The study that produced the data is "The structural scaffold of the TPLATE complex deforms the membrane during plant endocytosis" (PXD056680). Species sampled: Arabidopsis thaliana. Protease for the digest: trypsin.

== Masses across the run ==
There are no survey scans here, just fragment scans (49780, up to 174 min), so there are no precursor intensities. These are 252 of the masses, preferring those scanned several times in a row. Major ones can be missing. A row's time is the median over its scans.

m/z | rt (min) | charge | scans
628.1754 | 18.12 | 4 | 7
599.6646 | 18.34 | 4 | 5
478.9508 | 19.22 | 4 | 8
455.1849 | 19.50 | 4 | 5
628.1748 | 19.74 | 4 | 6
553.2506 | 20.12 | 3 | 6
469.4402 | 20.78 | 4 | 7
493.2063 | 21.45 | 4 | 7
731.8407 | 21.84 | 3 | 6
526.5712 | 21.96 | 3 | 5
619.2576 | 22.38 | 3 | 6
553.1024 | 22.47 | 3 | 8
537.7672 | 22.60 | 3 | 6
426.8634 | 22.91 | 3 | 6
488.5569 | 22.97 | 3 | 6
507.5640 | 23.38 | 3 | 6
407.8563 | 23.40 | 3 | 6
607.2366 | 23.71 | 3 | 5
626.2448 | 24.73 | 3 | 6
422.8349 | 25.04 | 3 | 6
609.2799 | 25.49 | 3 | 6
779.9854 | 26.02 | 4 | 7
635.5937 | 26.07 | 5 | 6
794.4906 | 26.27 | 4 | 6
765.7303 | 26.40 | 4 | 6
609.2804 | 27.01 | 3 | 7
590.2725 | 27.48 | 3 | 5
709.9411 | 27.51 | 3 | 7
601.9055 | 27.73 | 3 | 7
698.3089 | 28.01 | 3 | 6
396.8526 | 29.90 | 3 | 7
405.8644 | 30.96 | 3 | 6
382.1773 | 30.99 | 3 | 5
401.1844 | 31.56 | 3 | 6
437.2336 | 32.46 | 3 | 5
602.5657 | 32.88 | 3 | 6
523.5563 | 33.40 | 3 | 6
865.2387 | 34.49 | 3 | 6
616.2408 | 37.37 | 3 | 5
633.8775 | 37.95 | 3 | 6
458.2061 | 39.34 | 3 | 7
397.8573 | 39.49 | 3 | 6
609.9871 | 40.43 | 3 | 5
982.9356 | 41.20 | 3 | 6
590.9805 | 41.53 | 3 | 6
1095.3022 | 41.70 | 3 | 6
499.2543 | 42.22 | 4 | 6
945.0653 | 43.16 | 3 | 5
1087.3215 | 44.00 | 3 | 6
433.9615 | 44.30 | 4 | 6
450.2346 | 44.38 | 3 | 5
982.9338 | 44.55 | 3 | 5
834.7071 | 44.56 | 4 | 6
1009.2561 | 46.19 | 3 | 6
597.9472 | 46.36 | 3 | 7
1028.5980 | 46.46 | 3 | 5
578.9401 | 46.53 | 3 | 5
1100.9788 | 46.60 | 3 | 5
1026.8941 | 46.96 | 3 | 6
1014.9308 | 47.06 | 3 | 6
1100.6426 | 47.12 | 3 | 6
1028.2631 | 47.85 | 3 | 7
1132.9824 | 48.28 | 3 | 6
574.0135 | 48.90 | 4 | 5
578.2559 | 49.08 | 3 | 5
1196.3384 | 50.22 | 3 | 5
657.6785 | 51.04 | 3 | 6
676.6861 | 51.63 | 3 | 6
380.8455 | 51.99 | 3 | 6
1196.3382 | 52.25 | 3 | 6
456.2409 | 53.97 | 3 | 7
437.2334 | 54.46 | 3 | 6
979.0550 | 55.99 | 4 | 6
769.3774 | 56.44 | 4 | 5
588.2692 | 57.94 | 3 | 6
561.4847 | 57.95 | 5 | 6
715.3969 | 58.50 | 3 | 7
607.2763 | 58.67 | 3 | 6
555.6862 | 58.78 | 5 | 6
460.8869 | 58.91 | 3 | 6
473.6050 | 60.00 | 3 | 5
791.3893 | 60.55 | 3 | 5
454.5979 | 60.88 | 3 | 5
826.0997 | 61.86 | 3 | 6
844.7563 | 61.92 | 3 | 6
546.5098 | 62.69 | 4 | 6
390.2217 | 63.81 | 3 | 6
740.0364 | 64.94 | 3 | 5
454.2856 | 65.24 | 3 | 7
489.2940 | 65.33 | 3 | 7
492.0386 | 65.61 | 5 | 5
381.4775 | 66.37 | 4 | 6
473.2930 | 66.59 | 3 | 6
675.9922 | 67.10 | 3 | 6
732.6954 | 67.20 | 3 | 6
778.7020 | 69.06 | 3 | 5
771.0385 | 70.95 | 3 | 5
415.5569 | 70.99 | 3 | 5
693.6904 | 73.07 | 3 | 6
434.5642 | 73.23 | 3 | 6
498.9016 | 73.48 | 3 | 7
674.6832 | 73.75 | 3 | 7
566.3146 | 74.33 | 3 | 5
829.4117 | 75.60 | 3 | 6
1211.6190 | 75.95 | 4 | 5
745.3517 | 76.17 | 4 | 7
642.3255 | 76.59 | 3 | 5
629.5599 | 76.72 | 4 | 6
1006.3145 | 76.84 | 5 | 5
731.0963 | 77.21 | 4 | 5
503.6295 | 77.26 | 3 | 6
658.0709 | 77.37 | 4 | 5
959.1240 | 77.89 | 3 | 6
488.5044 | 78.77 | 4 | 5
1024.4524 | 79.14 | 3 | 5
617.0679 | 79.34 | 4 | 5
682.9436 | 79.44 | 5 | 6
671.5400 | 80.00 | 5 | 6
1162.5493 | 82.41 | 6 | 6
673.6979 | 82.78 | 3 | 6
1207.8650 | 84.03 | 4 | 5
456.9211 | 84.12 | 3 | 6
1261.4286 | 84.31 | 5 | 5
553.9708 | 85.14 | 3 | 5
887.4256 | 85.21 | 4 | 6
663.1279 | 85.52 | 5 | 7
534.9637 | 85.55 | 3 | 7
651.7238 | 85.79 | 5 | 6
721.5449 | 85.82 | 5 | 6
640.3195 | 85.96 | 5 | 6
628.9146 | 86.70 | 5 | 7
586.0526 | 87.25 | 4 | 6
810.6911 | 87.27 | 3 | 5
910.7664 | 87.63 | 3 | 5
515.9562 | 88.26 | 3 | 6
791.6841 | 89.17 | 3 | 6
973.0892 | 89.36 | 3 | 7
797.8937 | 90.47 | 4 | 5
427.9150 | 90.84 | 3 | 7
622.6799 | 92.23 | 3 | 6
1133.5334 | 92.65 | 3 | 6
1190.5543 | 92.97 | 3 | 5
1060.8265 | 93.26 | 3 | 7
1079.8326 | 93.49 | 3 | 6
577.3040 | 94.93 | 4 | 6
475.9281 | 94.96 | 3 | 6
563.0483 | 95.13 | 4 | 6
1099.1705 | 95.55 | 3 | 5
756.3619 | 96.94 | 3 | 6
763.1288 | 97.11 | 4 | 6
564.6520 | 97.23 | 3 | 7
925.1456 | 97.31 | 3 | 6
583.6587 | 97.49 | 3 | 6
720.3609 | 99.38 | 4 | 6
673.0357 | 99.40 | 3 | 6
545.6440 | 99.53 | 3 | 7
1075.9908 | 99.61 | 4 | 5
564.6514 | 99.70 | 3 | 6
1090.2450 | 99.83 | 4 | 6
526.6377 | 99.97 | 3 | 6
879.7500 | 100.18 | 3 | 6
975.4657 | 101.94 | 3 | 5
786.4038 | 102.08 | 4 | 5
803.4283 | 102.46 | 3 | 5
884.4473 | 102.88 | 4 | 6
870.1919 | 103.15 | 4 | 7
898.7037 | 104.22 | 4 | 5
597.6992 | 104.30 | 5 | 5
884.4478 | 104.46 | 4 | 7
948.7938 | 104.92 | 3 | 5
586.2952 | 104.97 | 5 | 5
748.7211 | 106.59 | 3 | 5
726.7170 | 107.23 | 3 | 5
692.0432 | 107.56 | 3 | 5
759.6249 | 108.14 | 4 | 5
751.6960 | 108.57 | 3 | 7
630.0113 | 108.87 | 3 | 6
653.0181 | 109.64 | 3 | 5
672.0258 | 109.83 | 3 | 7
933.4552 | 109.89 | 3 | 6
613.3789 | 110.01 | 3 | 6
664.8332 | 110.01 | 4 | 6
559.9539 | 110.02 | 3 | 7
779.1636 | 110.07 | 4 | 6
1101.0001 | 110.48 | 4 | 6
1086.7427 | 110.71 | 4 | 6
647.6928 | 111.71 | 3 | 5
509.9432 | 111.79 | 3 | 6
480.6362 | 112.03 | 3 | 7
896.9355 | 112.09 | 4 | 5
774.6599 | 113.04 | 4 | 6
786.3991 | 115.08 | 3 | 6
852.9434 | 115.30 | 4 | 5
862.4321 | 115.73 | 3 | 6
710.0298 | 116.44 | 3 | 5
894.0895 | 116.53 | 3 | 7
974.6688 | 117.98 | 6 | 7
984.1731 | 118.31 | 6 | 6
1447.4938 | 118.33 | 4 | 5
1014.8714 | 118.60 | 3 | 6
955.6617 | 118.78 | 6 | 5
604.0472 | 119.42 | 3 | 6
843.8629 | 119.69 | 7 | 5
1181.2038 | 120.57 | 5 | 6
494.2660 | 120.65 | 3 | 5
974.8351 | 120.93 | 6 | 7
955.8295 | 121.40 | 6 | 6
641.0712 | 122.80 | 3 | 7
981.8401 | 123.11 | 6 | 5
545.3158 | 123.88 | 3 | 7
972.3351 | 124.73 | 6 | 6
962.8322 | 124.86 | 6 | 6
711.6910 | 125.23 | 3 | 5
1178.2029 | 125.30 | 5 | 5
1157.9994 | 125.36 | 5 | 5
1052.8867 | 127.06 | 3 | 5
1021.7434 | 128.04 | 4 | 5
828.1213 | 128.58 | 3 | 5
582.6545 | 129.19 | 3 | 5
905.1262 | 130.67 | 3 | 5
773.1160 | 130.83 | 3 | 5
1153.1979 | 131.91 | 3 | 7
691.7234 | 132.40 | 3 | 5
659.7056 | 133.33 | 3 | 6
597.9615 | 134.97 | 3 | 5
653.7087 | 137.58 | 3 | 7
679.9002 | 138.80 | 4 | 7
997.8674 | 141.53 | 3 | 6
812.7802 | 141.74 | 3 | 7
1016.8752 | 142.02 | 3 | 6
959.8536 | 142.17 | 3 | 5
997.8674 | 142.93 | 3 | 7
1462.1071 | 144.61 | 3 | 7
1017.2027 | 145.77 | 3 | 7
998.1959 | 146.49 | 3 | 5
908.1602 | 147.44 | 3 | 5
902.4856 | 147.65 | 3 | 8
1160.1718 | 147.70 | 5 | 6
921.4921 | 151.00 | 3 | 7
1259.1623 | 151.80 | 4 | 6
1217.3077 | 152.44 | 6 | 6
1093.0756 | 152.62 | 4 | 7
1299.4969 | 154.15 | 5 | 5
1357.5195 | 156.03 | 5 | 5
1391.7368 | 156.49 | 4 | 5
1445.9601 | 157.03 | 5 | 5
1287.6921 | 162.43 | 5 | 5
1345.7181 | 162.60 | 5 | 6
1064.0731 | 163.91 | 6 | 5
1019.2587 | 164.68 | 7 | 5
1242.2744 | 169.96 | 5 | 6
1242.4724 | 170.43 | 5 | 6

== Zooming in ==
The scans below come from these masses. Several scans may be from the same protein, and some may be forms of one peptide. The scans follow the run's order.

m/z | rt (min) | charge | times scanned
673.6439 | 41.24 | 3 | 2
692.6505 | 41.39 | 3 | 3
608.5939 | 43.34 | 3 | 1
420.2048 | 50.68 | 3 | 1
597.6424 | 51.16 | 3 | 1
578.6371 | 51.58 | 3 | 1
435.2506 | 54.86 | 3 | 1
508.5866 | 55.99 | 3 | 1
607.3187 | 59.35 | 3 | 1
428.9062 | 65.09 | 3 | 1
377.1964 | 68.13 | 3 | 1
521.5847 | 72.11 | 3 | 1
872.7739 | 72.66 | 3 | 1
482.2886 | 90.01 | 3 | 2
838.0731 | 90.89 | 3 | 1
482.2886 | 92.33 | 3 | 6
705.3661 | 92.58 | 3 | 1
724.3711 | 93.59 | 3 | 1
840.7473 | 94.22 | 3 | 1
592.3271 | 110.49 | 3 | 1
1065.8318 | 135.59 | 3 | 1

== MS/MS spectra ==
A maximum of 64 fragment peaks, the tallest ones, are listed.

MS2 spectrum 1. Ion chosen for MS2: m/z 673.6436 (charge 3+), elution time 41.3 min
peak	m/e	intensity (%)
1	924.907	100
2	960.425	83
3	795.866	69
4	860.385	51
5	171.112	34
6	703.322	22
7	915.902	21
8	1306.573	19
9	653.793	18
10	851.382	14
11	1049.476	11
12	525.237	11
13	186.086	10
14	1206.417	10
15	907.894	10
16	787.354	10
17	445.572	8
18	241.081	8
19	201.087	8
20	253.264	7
Matched peaks: 1049.476 y8, 525.237 y8++, 1306.573 y10, 653.793 y10++, 703.322 y11++, 795.866 y13++, 860.385 y14++, 924.907 y15++, 960.425 y16++, 171.112 b2, 787.354 y13-NH3++, 851.382 y14-H2O++, 915.902 y15-H2O++, 186.086 GQ internal, 201.087 AE internal
Peptide: VAEEGQVEQTEEEREEK (90%)

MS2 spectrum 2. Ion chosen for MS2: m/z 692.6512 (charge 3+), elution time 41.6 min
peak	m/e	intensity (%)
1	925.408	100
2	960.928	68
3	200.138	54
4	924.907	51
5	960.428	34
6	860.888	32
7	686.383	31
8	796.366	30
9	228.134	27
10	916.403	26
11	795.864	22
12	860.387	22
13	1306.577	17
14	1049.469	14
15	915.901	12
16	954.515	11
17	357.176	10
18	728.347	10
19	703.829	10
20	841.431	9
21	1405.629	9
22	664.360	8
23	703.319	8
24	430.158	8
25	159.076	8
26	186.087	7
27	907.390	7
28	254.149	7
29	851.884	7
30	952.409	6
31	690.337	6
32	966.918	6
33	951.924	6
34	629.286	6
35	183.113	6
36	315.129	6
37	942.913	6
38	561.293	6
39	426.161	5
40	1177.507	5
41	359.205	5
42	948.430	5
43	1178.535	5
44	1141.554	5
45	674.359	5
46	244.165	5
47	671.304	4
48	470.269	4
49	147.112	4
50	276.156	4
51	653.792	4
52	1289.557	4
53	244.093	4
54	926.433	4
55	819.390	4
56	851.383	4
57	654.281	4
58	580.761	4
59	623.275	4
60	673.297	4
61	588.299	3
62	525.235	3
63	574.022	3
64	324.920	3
Relative to scan 1, this peptide measures about 57.02 Da heavier. The peaks in common include that scan's y8++, y10, y10++, y11++, y13++, y14++, y15++ and y16++. Moved by the same mass: that scan's b2 to 228.134.
Matched peaks: 147.112 y1, 276.156 y2, 561.293 y4, 690.337 y5, 819.390 y6, 948.430 y7, 1049.469 y8, 525.235 y8++, 1306.577 y10, 653.792 y10++, 1405.629 y11, 703.319 y11++, 795.864 y13++, 860.387 y14++, 924.907 y15++, 960.428 y16++, 228.134 b2, 357.176 b3, 671.304 b6, 580.761 y9-NH3++, 1289.557 y10-NH3, 851.383 y14-H2O++, 851.884 y14-NH3++, 915.901 y15-H2O++, 916.403 y15-NH3++, 951.924 y16-NH3++, 654.281 b6-NH3, 200.138 a2, 186.087 GQ internal, 315.129 EGQ internal, 796.366 y13++ 13C, 860.888 y14++ 13C, 925.408 y15++ 13C, 960.928 y16++ 13C
Peptide: [Carbamidomethyl]-VAEEGQVEQTEEEREEK (85%)

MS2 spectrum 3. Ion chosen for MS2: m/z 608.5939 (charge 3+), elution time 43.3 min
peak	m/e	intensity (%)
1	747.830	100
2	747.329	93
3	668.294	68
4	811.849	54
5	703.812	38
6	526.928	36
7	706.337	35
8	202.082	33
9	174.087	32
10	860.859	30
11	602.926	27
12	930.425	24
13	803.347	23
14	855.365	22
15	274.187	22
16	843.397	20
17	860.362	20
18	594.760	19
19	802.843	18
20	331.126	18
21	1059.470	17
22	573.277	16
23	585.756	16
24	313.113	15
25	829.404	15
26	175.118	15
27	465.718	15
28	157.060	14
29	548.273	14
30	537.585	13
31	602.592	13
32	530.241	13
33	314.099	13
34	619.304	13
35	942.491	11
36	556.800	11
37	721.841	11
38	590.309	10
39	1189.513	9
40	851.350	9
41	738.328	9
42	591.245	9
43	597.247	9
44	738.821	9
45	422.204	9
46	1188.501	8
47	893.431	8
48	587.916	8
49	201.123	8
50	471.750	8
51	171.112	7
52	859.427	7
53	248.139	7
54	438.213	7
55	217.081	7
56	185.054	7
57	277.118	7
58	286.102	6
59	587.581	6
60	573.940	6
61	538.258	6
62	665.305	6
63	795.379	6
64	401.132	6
Matched peaks: 175.118 y1, 274.187 y2, 619.304 y5, 706.337 y6, 843.397 y7, 422.204 y7++, 930.425 y8, 465.718 y8++, 1059.470 y9, 530.241 y9++, 594.760 y10++, 668.294 y11++, 703.812 y12++, 747.329 y13++, 811.849 y14++, 855.365 y15++, 202.082 b2, 331.126 b3, 585.756 y10-H2O++, 738.328 y13-H2O++, 738.821 y13-NH3++, 802.843 y14-H2O++, 185.054 b2-NH3, 313.113 b3-H2O, 314.099 b3-NH3, 401.132 b4-NH3, 174.087 a2, 602.592 precursor-H2O+++, 217.081 SE internal, 277.118 FE internal, 602.926 precursor-H2O+++ 13C, 747.830 y13++ 13C, 803.347 y14-H2O++ 13C
Peptide: NSESAFEESHSSEEVR (99%)

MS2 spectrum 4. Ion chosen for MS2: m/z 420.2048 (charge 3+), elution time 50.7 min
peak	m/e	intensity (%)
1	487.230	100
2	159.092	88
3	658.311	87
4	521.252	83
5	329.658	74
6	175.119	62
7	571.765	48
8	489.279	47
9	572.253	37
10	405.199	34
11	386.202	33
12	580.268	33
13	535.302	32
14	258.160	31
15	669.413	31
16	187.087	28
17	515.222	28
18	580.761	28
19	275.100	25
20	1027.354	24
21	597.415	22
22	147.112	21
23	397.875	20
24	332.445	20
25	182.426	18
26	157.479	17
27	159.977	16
Matched peaks: 175.119 y1, 521.252 y4, 658.311 y5, 329.658 y5++, 386.202 y6++, 487.230 y8++, 580.268 y9++, 258.160 a2, 159.092 immonium W
Peptide: VWSDIHC[Carbamidomethyl]SVR (99%)

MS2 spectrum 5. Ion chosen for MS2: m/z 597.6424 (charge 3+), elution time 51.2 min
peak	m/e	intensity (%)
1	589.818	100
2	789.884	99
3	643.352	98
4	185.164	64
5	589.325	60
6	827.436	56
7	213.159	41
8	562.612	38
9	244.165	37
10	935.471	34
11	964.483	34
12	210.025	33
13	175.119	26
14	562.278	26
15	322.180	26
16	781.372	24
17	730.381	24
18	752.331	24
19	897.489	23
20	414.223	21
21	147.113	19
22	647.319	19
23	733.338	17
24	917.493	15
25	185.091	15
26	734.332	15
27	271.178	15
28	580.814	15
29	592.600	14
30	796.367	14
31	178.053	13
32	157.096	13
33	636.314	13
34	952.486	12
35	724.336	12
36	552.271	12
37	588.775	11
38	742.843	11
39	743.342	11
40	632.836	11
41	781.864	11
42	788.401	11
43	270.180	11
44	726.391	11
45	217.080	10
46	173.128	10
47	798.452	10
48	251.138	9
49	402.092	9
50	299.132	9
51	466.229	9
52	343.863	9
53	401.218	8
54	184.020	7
Matched peaks: 175.119 y1, 643.352 y6, 322.180 y6++, 730.381 y7, 827.436 y8, 414.223 y8++, 647.319 y12++, 733.338 y14++, 789.884 y15++, 213.159 b2, 964.483 b9, 724.336 y14-H2O++, 781.372 y15-NH3++, 185.164 a2, 157.096 PS-CO internal, 185.091 PS internal, 270.180 VLG internal, 299.132 PSN internal
Peptide: LVLGDH[Carbamidomethyl]GSQPSPSNVAR (35%)

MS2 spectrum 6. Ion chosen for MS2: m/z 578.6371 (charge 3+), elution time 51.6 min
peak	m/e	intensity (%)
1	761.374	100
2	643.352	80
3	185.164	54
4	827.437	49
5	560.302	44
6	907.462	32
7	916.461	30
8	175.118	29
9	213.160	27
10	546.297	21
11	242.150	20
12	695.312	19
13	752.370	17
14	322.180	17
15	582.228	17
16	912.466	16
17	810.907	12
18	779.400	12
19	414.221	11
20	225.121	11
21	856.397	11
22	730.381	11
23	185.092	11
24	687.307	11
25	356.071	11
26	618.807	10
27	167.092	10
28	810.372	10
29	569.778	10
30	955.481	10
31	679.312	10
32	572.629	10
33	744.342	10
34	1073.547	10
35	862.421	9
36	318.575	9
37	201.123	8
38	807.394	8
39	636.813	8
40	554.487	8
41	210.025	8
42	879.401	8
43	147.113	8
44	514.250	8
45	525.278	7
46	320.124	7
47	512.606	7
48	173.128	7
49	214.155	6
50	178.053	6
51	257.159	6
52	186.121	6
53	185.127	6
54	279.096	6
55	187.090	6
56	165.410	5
Matched peaks: 175.118 y1, 546.297 y5, 643.352 y6, 322.180 y6++, 730.381 y7, 827.437 y8, 414.221 y8++, 618.807 y12++, 761.374 y15++, 810.907 y16++, 213.160 b2, 779.400 b8, 907.462 b9, 752.370 y15-H2O++, 185.164 a2, 572.629 precursor-H2O+++, 185.092 PS internal
Peptide: LVLGDHGSQPSPSNVAR (99%)

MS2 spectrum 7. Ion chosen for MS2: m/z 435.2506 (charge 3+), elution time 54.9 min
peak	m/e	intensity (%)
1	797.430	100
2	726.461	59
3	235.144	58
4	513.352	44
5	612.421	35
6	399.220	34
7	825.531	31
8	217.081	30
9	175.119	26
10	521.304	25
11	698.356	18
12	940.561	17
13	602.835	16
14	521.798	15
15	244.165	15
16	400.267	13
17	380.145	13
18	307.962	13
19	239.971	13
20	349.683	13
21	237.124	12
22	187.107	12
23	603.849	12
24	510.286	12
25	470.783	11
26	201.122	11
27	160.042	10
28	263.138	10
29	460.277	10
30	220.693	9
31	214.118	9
Matched peaks: 244.165 y2, 400.267 y3, 513.352 y4, 612.421 y5, 726.461 y6, 825.531 y7, 940.561 y8, 470.783 y8++, 521.304 y9++, 602.835 y10++, 263.138 b2, 235.144 a2, 214.118 VN internal, 217.081 TD internal, 380.145 YTD internal
Peptide: VYTDVNVIRPK (99%)

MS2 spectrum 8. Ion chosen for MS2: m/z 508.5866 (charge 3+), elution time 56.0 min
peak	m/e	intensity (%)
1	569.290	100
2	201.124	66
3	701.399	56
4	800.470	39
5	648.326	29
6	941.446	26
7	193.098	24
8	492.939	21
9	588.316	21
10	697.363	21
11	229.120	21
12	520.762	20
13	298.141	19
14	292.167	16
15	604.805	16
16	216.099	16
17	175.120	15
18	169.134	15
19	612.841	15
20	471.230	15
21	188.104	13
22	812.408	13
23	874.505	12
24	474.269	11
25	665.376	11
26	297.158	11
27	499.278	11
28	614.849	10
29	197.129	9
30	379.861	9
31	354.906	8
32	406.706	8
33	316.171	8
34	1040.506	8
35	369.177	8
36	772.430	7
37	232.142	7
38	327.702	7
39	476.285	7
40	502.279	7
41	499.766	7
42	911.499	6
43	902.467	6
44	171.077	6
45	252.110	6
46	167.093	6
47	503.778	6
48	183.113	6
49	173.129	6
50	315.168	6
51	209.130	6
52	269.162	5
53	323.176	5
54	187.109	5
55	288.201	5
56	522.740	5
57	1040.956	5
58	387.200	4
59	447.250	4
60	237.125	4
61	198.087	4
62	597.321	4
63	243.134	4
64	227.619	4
Matched peaks: 175.120 y1, 232.142 y2, 474.269 y4, 812.408 y7, 406.706 y7++, 941.446 y8, 471.230 y8++, 1040.506 y9, 520.762 y9++, 569.290 y10++, 604.805 y11++, 648.326 y12++, 229.120 b2, 298.141 b3-H2O, 369.177 b4-H2O, 201.124 a2, 169.134 PV-CO internal, 197.129 PV internal, 243.134 LE internal
Peptide: DLSAPVEGSH[Carbamidomethyl]LEGR (70%)

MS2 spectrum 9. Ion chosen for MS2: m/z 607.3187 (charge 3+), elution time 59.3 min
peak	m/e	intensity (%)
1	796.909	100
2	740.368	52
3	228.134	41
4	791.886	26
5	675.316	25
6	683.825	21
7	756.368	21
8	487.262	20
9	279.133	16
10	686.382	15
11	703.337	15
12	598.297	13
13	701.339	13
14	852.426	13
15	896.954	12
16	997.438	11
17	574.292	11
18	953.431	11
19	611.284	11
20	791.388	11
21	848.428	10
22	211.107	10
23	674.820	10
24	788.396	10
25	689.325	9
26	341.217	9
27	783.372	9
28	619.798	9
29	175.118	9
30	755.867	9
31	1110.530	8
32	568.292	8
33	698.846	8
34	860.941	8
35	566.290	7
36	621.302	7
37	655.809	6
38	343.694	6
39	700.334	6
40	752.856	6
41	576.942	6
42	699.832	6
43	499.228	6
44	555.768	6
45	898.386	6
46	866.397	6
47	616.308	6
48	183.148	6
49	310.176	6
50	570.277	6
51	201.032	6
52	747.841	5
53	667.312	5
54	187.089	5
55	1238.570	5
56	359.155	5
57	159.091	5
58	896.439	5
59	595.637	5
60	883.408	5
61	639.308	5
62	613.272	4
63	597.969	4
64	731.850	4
Matched peaks: 175.118 y1, 574.292 y5, 689.325 y6, 883.408 y7, 997.438 y8, 499.228 y8++, 1110.530 y9, 555.768 y9++, 1238.570 y10, 619.798 y10++, 683.825 y11++, 740.368 y12++, 796.909 y13++, 860.941 y14++, 228.134 b2, 341.217 b3, 279.133 y5-NH3++, 611.284 y10-NH3++, 674.820 y11-H2O++, 675.316 y11-NH3++, 731.850 y12-NH3++, 788.396 y13-NH3++, 852.426 y14-NH3++, 211.107 b2-NH3
Peptide: VQIIQQINH[Carbamidomethyl]DGEVNR (90%)

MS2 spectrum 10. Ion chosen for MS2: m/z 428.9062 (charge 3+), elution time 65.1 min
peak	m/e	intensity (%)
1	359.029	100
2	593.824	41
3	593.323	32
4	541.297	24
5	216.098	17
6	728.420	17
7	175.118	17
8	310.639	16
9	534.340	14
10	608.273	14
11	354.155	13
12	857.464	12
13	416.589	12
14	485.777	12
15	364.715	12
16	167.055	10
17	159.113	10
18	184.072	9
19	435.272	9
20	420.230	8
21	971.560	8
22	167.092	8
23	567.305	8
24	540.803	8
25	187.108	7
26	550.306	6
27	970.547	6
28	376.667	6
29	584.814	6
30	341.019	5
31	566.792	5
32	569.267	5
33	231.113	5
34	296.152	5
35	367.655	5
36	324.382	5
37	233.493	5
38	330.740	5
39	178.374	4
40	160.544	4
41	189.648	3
Matched peaks: 175.118 y1, 435.272 y3, 534.340 y4, 728.420 y5, 364.715 y5++, 857.464 y6, 970.547 y7, 485.777 y7++, 593.323 y9++, 187.108 b2, 420.230 y6-H2O++, 540.803 y8-H2O++, 541.297 y8-NH3++, 584.814 y9-NH3++, 159.113 a2, 593.824 y9++ 13C
Peptide: VSQLEH[Carbamidomethyl]VFIR (90%)

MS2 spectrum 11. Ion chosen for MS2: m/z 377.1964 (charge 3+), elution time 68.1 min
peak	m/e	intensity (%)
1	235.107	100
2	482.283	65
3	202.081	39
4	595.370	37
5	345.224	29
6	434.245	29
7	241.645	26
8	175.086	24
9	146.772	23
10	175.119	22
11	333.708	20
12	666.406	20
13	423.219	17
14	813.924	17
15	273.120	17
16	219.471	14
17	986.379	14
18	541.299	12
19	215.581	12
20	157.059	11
Matched peaks: 175.119 y1, 345.224 y3, 482.283 y4, 241.645 y4++, 595.370 y5, 666.406 y6, 333.708 y6++, 434.245 y8++, 235.107 a2, 202.081 SN internal, 273.120 SNA internal
Peptide: DFSNALHGLR (99%)

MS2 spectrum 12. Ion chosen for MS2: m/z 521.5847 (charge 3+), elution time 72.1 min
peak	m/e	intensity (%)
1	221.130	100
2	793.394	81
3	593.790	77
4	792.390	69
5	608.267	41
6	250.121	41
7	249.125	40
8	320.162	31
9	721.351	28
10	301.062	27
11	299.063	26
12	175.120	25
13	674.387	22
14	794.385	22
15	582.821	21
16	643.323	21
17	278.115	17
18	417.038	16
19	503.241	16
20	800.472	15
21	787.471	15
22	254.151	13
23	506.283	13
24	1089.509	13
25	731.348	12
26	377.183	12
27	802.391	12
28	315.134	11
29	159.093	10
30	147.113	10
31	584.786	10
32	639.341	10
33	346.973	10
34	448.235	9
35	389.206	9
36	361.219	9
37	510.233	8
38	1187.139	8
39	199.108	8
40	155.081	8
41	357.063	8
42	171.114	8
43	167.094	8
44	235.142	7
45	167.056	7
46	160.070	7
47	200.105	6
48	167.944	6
Matched peaks: 147.113 y1, 731.348 y5, 802.391 y6, 1089.509 y8, 593.790 y9++, 643.323 y10++, 278.115 b2, 377.183 b3, 584.786 y9-H2O++, 250.121 a2, 159.093 immonium W
Peptide: NYVPTWAFDH[Carbamidomethyl]QK (65%) or NYVPTWAFD[Carbamidomethyl]HQK (10%)

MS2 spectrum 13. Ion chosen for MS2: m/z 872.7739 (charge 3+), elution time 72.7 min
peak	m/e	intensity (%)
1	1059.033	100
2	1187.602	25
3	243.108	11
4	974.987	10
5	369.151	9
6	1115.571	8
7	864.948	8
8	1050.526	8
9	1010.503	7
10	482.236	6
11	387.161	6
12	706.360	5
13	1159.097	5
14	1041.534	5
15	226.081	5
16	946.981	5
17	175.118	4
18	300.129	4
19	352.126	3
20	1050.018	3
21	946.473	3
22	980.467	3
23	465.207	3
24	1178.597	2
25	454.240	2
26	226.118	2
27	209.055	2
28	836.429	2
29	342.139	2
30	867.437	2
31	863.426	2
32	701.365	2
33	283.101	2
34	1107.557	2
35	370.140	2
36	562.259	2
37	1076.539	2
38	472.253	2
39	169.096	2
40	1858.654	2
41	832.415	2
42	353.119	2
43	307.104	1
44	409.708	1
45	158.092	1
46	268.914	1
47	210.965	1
Matched peaks: 175.118 y1, 1041.534 y11, 701.365 y14++, 836.429 y17++, 864.948 y18++, 946.473 y19++, 974.987 y20++, 1010.503 y21++, 1059.033 y22++, 1115.571 y23++, 1159.097 y24++, 1187.602 y25++, 243.108 b2, 300.129 b3, 387.161 b4, 158.092 y1-NH3, 1050.018 y22-H2O++, 1050.526 y22-NH3++, 1178.597 y25-H2O++, 226.081 b2-NH3, 283.101 b3-NH3, 369.151 b4-H2O, 370.140 b4-NH3, 482.236 b5-H2O, 169.096 PA internal, 226.118 PAG internal, 946.981 y19++ 13C
Peptide: NQGSLPAGYGGNVGFRPGQGGNSGVLR (90%)

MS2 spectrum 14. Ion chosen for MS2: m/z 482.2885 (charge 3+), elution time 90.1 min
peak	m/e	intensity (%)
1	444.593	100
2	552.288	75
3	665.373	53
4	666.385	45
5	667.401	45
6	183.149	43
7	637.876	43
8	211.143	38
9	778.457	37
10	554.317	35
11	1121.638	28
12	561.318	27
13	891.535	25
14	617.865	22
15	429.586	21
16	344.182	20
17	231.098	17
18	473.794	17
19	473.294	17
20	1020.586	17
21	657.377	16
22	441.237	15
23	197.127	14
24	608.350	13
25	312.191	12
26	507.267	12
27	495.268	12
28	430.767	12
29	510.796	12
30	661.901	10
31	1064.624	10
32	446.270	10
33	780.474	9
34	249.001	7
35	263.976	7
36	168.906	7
Matched peaks: 665.373 y5, 778.457 y6, 1020.586 y8, 510.796 y8++, 312.191 b3, 667.401 b6
Peptide: TPLLLELNPLH[Carbamidomethyl]K (30%)

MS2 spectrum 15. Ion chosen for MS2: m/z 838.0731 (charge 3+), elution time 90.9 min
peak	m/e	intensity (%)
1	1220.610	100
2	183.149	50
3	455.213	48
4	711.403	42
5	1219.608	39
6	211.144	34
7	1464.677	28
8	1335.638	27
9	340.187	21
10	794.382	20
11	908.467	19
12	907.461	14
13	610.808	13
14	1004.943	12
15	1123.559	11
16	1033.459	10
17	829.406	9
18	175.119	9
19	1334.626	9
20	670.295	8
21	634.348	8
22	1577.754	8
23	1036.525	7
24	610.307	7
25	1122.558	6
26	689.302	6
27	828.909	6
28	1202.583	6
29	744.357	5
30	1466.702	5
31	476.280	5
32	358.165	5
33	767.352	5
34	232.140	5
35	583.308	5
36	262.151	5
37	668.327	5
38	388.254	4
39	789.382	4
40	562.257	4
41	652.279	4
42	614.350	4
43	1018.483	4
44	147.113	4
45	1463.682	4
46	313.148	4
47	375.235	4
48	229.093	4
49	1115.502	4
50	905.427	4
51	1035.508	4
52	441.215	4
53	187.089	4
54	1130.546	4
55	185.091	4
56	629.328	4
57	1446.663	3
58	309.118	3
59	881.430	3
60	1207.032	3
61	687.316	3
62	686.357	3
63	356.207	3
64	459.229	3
Matched peaks: 147.113 y1, 388.254 y3, 614.350 y5, 711.403 y6, 356.207 y6++, 229.093 b2, 687.316 b6, 309.118 b3-NH3
Peptide: [Carbamidomethyl]-NGPPYTPLEFEQQQDPPELQK (35%)

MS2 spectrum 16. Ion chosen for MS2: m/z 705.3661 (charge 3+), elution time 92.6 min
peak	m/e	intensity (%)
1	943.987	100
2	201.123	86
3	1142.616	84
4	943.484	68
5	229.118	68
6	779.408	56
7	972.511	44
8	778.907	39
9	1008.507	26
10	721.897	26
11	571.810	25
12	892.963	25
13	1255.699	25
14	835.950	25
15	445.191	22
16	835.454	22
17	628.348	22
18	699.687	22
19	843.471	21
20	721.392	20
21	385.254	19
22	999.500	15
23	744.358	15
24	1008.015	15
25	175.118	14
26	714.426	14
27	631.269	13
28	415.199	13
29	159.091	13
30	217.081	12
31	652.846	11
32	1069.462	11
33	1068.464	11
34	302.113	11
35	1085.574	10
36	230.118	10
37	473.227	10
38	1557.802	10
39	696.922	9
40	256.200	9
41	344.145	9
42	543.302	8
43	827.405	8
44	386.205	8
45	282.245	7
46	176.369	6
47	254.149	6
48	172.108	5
Matched peaks: 175.118 y1, 385.254 y3, 714.426 y6, 843.471 y7, 972.511 y8, 543.302 y9++, 1142.616 y10, 571.810 y10++, 1255.699 y11, 628.348 y11++, 721.392 y12++, 778.907 y13++, 835.454 y14++, 892.963 y15++, 943.484 y16++, 1008.015 y17++, 229.118 b2, 445.191 b4, 999.500 y17-NH3++, 201.123 a2, 699.687 precursor-NH3+++, 217.081 TD internal, 302.113 DW internal, 344.145 DID internal, 415.199 IDW internal, 159.091 immonium W, 721.897 y12++ 13C, 779.408 y13++ 13C, 835.950 y14++ 13C, 943.987 y16++ 13C
Peptide: VETDIDWLGIEESNKPIR (99%)

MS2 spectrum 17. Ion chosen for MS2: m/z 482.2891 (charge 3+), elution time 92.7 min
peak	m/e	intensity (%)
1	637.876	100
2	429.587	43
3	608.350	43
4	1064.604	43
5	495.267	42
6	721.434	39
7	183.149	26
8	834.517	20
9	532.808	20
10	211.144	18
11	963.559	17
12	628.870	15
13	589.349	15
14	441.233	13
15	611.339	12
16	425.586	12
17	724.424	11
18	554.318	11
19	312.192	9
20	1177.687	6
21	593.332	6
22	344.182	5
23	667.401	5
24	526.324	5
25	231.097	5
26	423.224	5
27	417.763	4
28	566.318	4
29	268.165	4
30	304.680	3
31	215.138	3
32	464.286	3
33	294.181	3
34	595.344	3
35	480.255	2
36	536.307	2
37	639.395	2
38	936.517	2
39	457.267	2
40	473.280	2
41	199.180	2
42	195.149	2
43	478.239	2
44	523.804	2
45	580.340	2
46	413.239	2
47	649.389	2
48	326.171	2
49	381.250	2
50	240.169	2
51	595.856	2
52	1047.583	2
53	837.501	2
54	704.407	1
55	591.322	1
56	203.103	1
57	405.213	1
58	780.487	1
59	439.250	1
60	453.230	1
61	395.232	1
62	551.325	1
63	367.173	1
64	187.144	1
Matched peaks: none
Peptide: no peptide assigned

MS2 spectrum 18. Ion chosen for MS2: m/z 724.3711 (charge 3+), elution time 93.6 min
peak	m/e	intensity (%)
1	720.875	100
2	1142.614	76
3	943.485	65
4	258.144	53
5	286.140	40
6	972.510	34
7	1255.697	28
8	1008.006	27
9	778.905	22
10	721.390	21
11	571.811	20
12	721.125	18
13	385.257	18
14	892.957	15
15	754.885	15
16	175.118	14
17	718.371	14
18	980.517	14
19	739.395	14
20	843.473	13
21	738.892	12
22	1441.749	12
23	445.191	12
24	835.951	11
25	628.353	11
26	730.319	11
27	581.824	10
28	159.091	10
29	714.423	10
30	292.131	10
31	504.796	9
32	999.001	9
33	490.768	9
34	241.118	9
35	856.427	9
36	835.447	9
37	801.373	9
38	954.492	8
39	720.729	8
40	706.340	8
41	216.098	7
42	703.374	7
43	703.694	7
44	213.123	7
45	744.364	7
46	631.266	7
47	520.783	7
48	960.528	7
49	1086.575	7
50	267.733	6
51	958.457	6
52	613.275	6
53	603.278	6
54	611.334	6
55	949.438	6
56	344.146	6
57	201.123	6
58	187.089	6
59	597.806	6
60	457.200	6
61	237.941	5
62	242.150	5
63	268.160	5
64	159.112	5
Compared with scan 16, the neutral mass is about 57.01 Da heavier. Shared peaks include that scan's y11, y11++, y12++, y13++, y14++, y15++, y16++ and y17++. Shifted by that mass: that scan's b2 to 286.140.
Matched peaks: 175.118 y1, 385.257 y3, 714.423 y6, 843.473 y7, 972.510 y8, 1142.614 y10, 571.811 y10++, 1255.697 y11, 628.353 y11++, 721.390 y12++, 778.905 y13++, 835.447 y14++, 892.957 y15++, 943.485 y16++, 1008.006 y17++, 286.140 b2, 730.319 b6, 999.001 b17++, 954.492 y8-H2O, 258.144 a2, 718.371 precursor-H2O+++, 344.146 DID internal, 445.191 TDID internal, 159.091 immonium W, 835.951 y14++ 13C
Peptide: [Carbamidomethyl]-VETDIDWLGIEESNKPIR (55%) or VE[Carbamidomethyl]TDIDWLGIEESNKPIR (20%)

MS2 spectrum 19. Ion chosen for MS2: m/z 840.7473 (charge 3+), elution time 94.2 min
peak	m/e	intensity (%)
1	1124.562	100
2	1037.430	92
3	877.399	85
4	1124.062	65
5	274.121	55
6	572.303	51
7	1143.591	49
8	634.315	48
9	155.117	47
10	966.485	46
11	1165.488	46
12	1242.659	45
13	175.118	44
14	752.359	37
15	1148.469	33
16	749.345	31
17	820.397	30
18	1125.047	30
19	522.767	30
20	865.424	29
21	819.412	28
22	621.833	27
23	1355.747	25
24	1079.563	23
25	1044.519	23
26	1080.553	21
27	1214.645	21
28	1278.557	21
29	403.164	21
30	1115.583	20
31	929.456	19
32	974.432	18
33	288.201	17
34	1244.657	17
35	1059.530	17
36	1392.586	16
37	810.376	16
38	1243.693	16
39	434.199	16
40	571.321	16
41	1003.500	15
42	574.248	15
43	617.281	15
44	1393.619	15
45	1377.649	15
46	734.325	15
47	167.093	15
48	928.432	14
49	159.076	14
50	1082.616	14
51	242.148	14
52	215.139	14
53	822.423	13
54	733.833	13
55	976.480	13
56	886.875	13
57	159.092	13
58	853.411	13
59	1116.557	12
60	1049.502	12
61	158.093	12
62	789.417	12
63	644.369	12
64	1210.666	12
Matched peaks: 175.118 y1, 434.199 y4, 634.315 y6, 749.345 y7, 877.399 y9, 1037.430 y10, 1165.488 y11, 1278.557 y12, 1377.649 y13, 929.456 y18++, 1059.530 y20++, 1124.062 y21++, 274.121 b2, 403.164 b3, 819.412 b6, 1044.519 b9, 522.767 b9++, 1143.591 b10, 572.303 b10++, 1242.659 b11, 621.833 b11++, 1355.747 b12, 822.423 b14++, 158.093 y1-NH3, 617.281 y6-NH3, 1148.469 y11-NH3, 574.248 y11-H2O++, 242.148 LQ internal, 1124.562 y21++ 13C
Peptide: [Carbamyl]-VMEIFRPGAVVLQC[Carbamidomethyl]GADSLSGDR (55%)

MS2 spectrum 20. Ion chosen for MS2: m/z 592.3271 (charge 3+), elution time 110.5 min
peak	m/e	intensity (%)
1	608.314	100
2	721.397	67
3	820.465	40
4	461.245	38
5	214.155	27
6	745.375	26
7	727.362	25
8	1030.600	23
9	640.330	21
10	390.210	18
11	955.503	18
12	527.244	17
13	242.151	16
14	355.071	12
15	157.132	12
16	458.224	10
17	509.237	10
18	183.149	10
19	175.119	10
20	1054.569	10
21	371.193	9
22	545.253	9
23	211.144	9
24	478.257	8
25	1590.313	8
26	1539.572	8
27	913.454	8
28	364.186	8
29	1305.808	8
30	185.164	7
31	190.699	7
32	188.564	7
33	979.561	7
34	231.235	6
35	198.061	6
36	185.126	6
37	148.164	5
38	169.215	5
Matched peaks: 175.119 y1, 390.210 y3, 461.245 y4, 608.314 y5, 721.397 y6, 820.465 y7, 1030.600 y9, 242.151 b2, 371.193 b3, 458.224 b4, 545.253 b5, 745.375 b7, 955.503 b9, 1054.569 b10, 527.244 b5-H2O, 640.330 b6-H2O, 727.362 b7-H2O, 214.155 a2, 183.149 PI-CO internal, 211.144 PI internal
Peptide: [Carbamidomethyl]-ALESSLSPIVIFATNR (65%)

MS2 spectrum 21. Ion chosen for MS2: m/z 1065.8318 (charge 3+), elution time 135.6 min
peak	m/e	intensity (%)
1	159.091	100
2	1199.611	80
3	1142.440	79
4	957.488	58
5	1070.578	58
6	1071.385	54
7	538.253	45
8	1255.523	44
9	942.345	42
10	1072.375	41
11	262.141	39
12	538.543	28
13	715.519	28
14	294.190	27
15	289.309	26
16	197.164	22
Matched peaks: 262.141 y2, 538.253 y4, 942.345 y7, 1071.385 y8, 1142.440 y9, 1255.523 y10, 957.488 b9, 1070.578 b10, 1199.611 b11, 159.091 immonium W
Peptide: KIEDSIEAAIEWLEANQLAEC[Carbamidomethyl]DEFEDK (90%)

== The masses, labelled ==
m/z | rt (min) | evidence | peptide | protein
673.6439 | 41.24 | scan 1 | VAEEGQVEQTEEEREEK | EIF4G
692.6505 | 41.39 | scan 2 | [Carbamidomethyl]-VAEEGQVEQTEEEREEK | EIF4G
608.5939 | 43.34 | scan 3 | NSESAFEESHSSEEVR | GBF-interacting protein 1 N-terminal domain-containing protein (Q9LVK1)
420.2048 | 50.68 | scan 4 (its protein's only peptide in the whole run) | VWSDIHC[Carbamidomethyl]SVR | SEN1 (rests on one peptide)
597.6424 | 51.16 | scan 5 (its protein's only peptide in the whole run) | LVLGDH[Carbamidomethyl]GSQPSPSNVAR (only a guess) | SEC10a (or a close relative), if the peptide is right (rests on one peptide)
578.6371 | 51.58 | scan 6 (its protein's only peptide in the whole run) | LVLGDHGSQPSPSNVAR | SEC10a (or a close relative) (rests on one peptide)
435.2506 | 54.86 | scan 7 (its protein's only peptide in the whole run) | VYTDVNVIRPK | CKA2 (rests on one peptide)
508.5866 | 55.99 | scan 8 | DLSAPVEGSH[Carbamidomethyl]LEGR (uncertain) | hypothetical protein (A0A7G2F6T4), if the peptide is right
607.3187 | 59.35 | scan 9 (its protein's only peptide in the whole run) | VQIIQQINH[Carbamidomethyl]DGEVNR | MSI1 (rests on one peptide)
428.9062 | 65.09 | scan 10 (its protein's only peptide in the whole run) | VSQLEH[Carbamidomethyl]VFIR | SMD3B (or a close relative) (rests on one peptide)
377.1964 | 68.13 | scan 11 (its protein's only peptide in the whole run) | DFSNALHGLR | Endonuclease or glycosyl hydrolase (A0A654FJZ8) (rests on one peptide)
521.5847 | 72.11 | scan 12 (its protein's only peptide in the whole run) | NYVPTWAFDH[Carbamidomethyl]QK (uncertain) | XTH4, if the peptide is right (rests on one peptide)
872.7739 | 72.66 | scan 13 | NQGSLPAGYGGNVGFRPGQGGNSGVLR | EIF4G
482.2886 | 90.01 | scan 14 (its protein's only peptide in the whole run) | TPLLLELNPLH[Carbamidomethyl]K (only a guess) | GSTU1, if the peptide is right (rests on one peptide)
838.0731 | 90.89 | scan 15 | [Carbamidomethyl]-NGPPYTPLEFEQQQDPPELQK (only a guess) | GBF-interacting protein 1 N-terminal domain-containing protein (Q9LVK1), if the peptide is right
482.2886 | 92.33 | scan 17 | no label | -
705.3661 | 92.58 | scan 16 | VETDIDWLGIEESNKPIR | POQ
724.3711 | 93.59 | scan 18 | [Carbamidomethyl]-VETDIDWLGIEESNKPIR (uncertain) | POQ, if the peptide is right
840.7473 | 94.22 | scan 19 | [Carbamyl]-VMEIFRPGAVVLQC[Carbamidomethyl]GADSLSGDR (uncertain) | HDA19, if the peptide is right
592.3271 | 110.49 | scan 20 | [Carbamidomethyl]-ALESSLSPIVIFATNR (uncertain) | RIN1, if the peptide is right
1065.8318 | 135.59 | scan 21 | KIEDSIEAAIEWLEANQLAEC[Carbamidomethyl]DEFEDK | HSP70-3

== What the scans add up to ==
- Scans 1, 2 and 13: 2 peptides of Eukaryotic translation initiation factor 4G (EIF4G, Q76E23). These scans cover residues 996-1022 and 1198-1214 of its 1727 residues.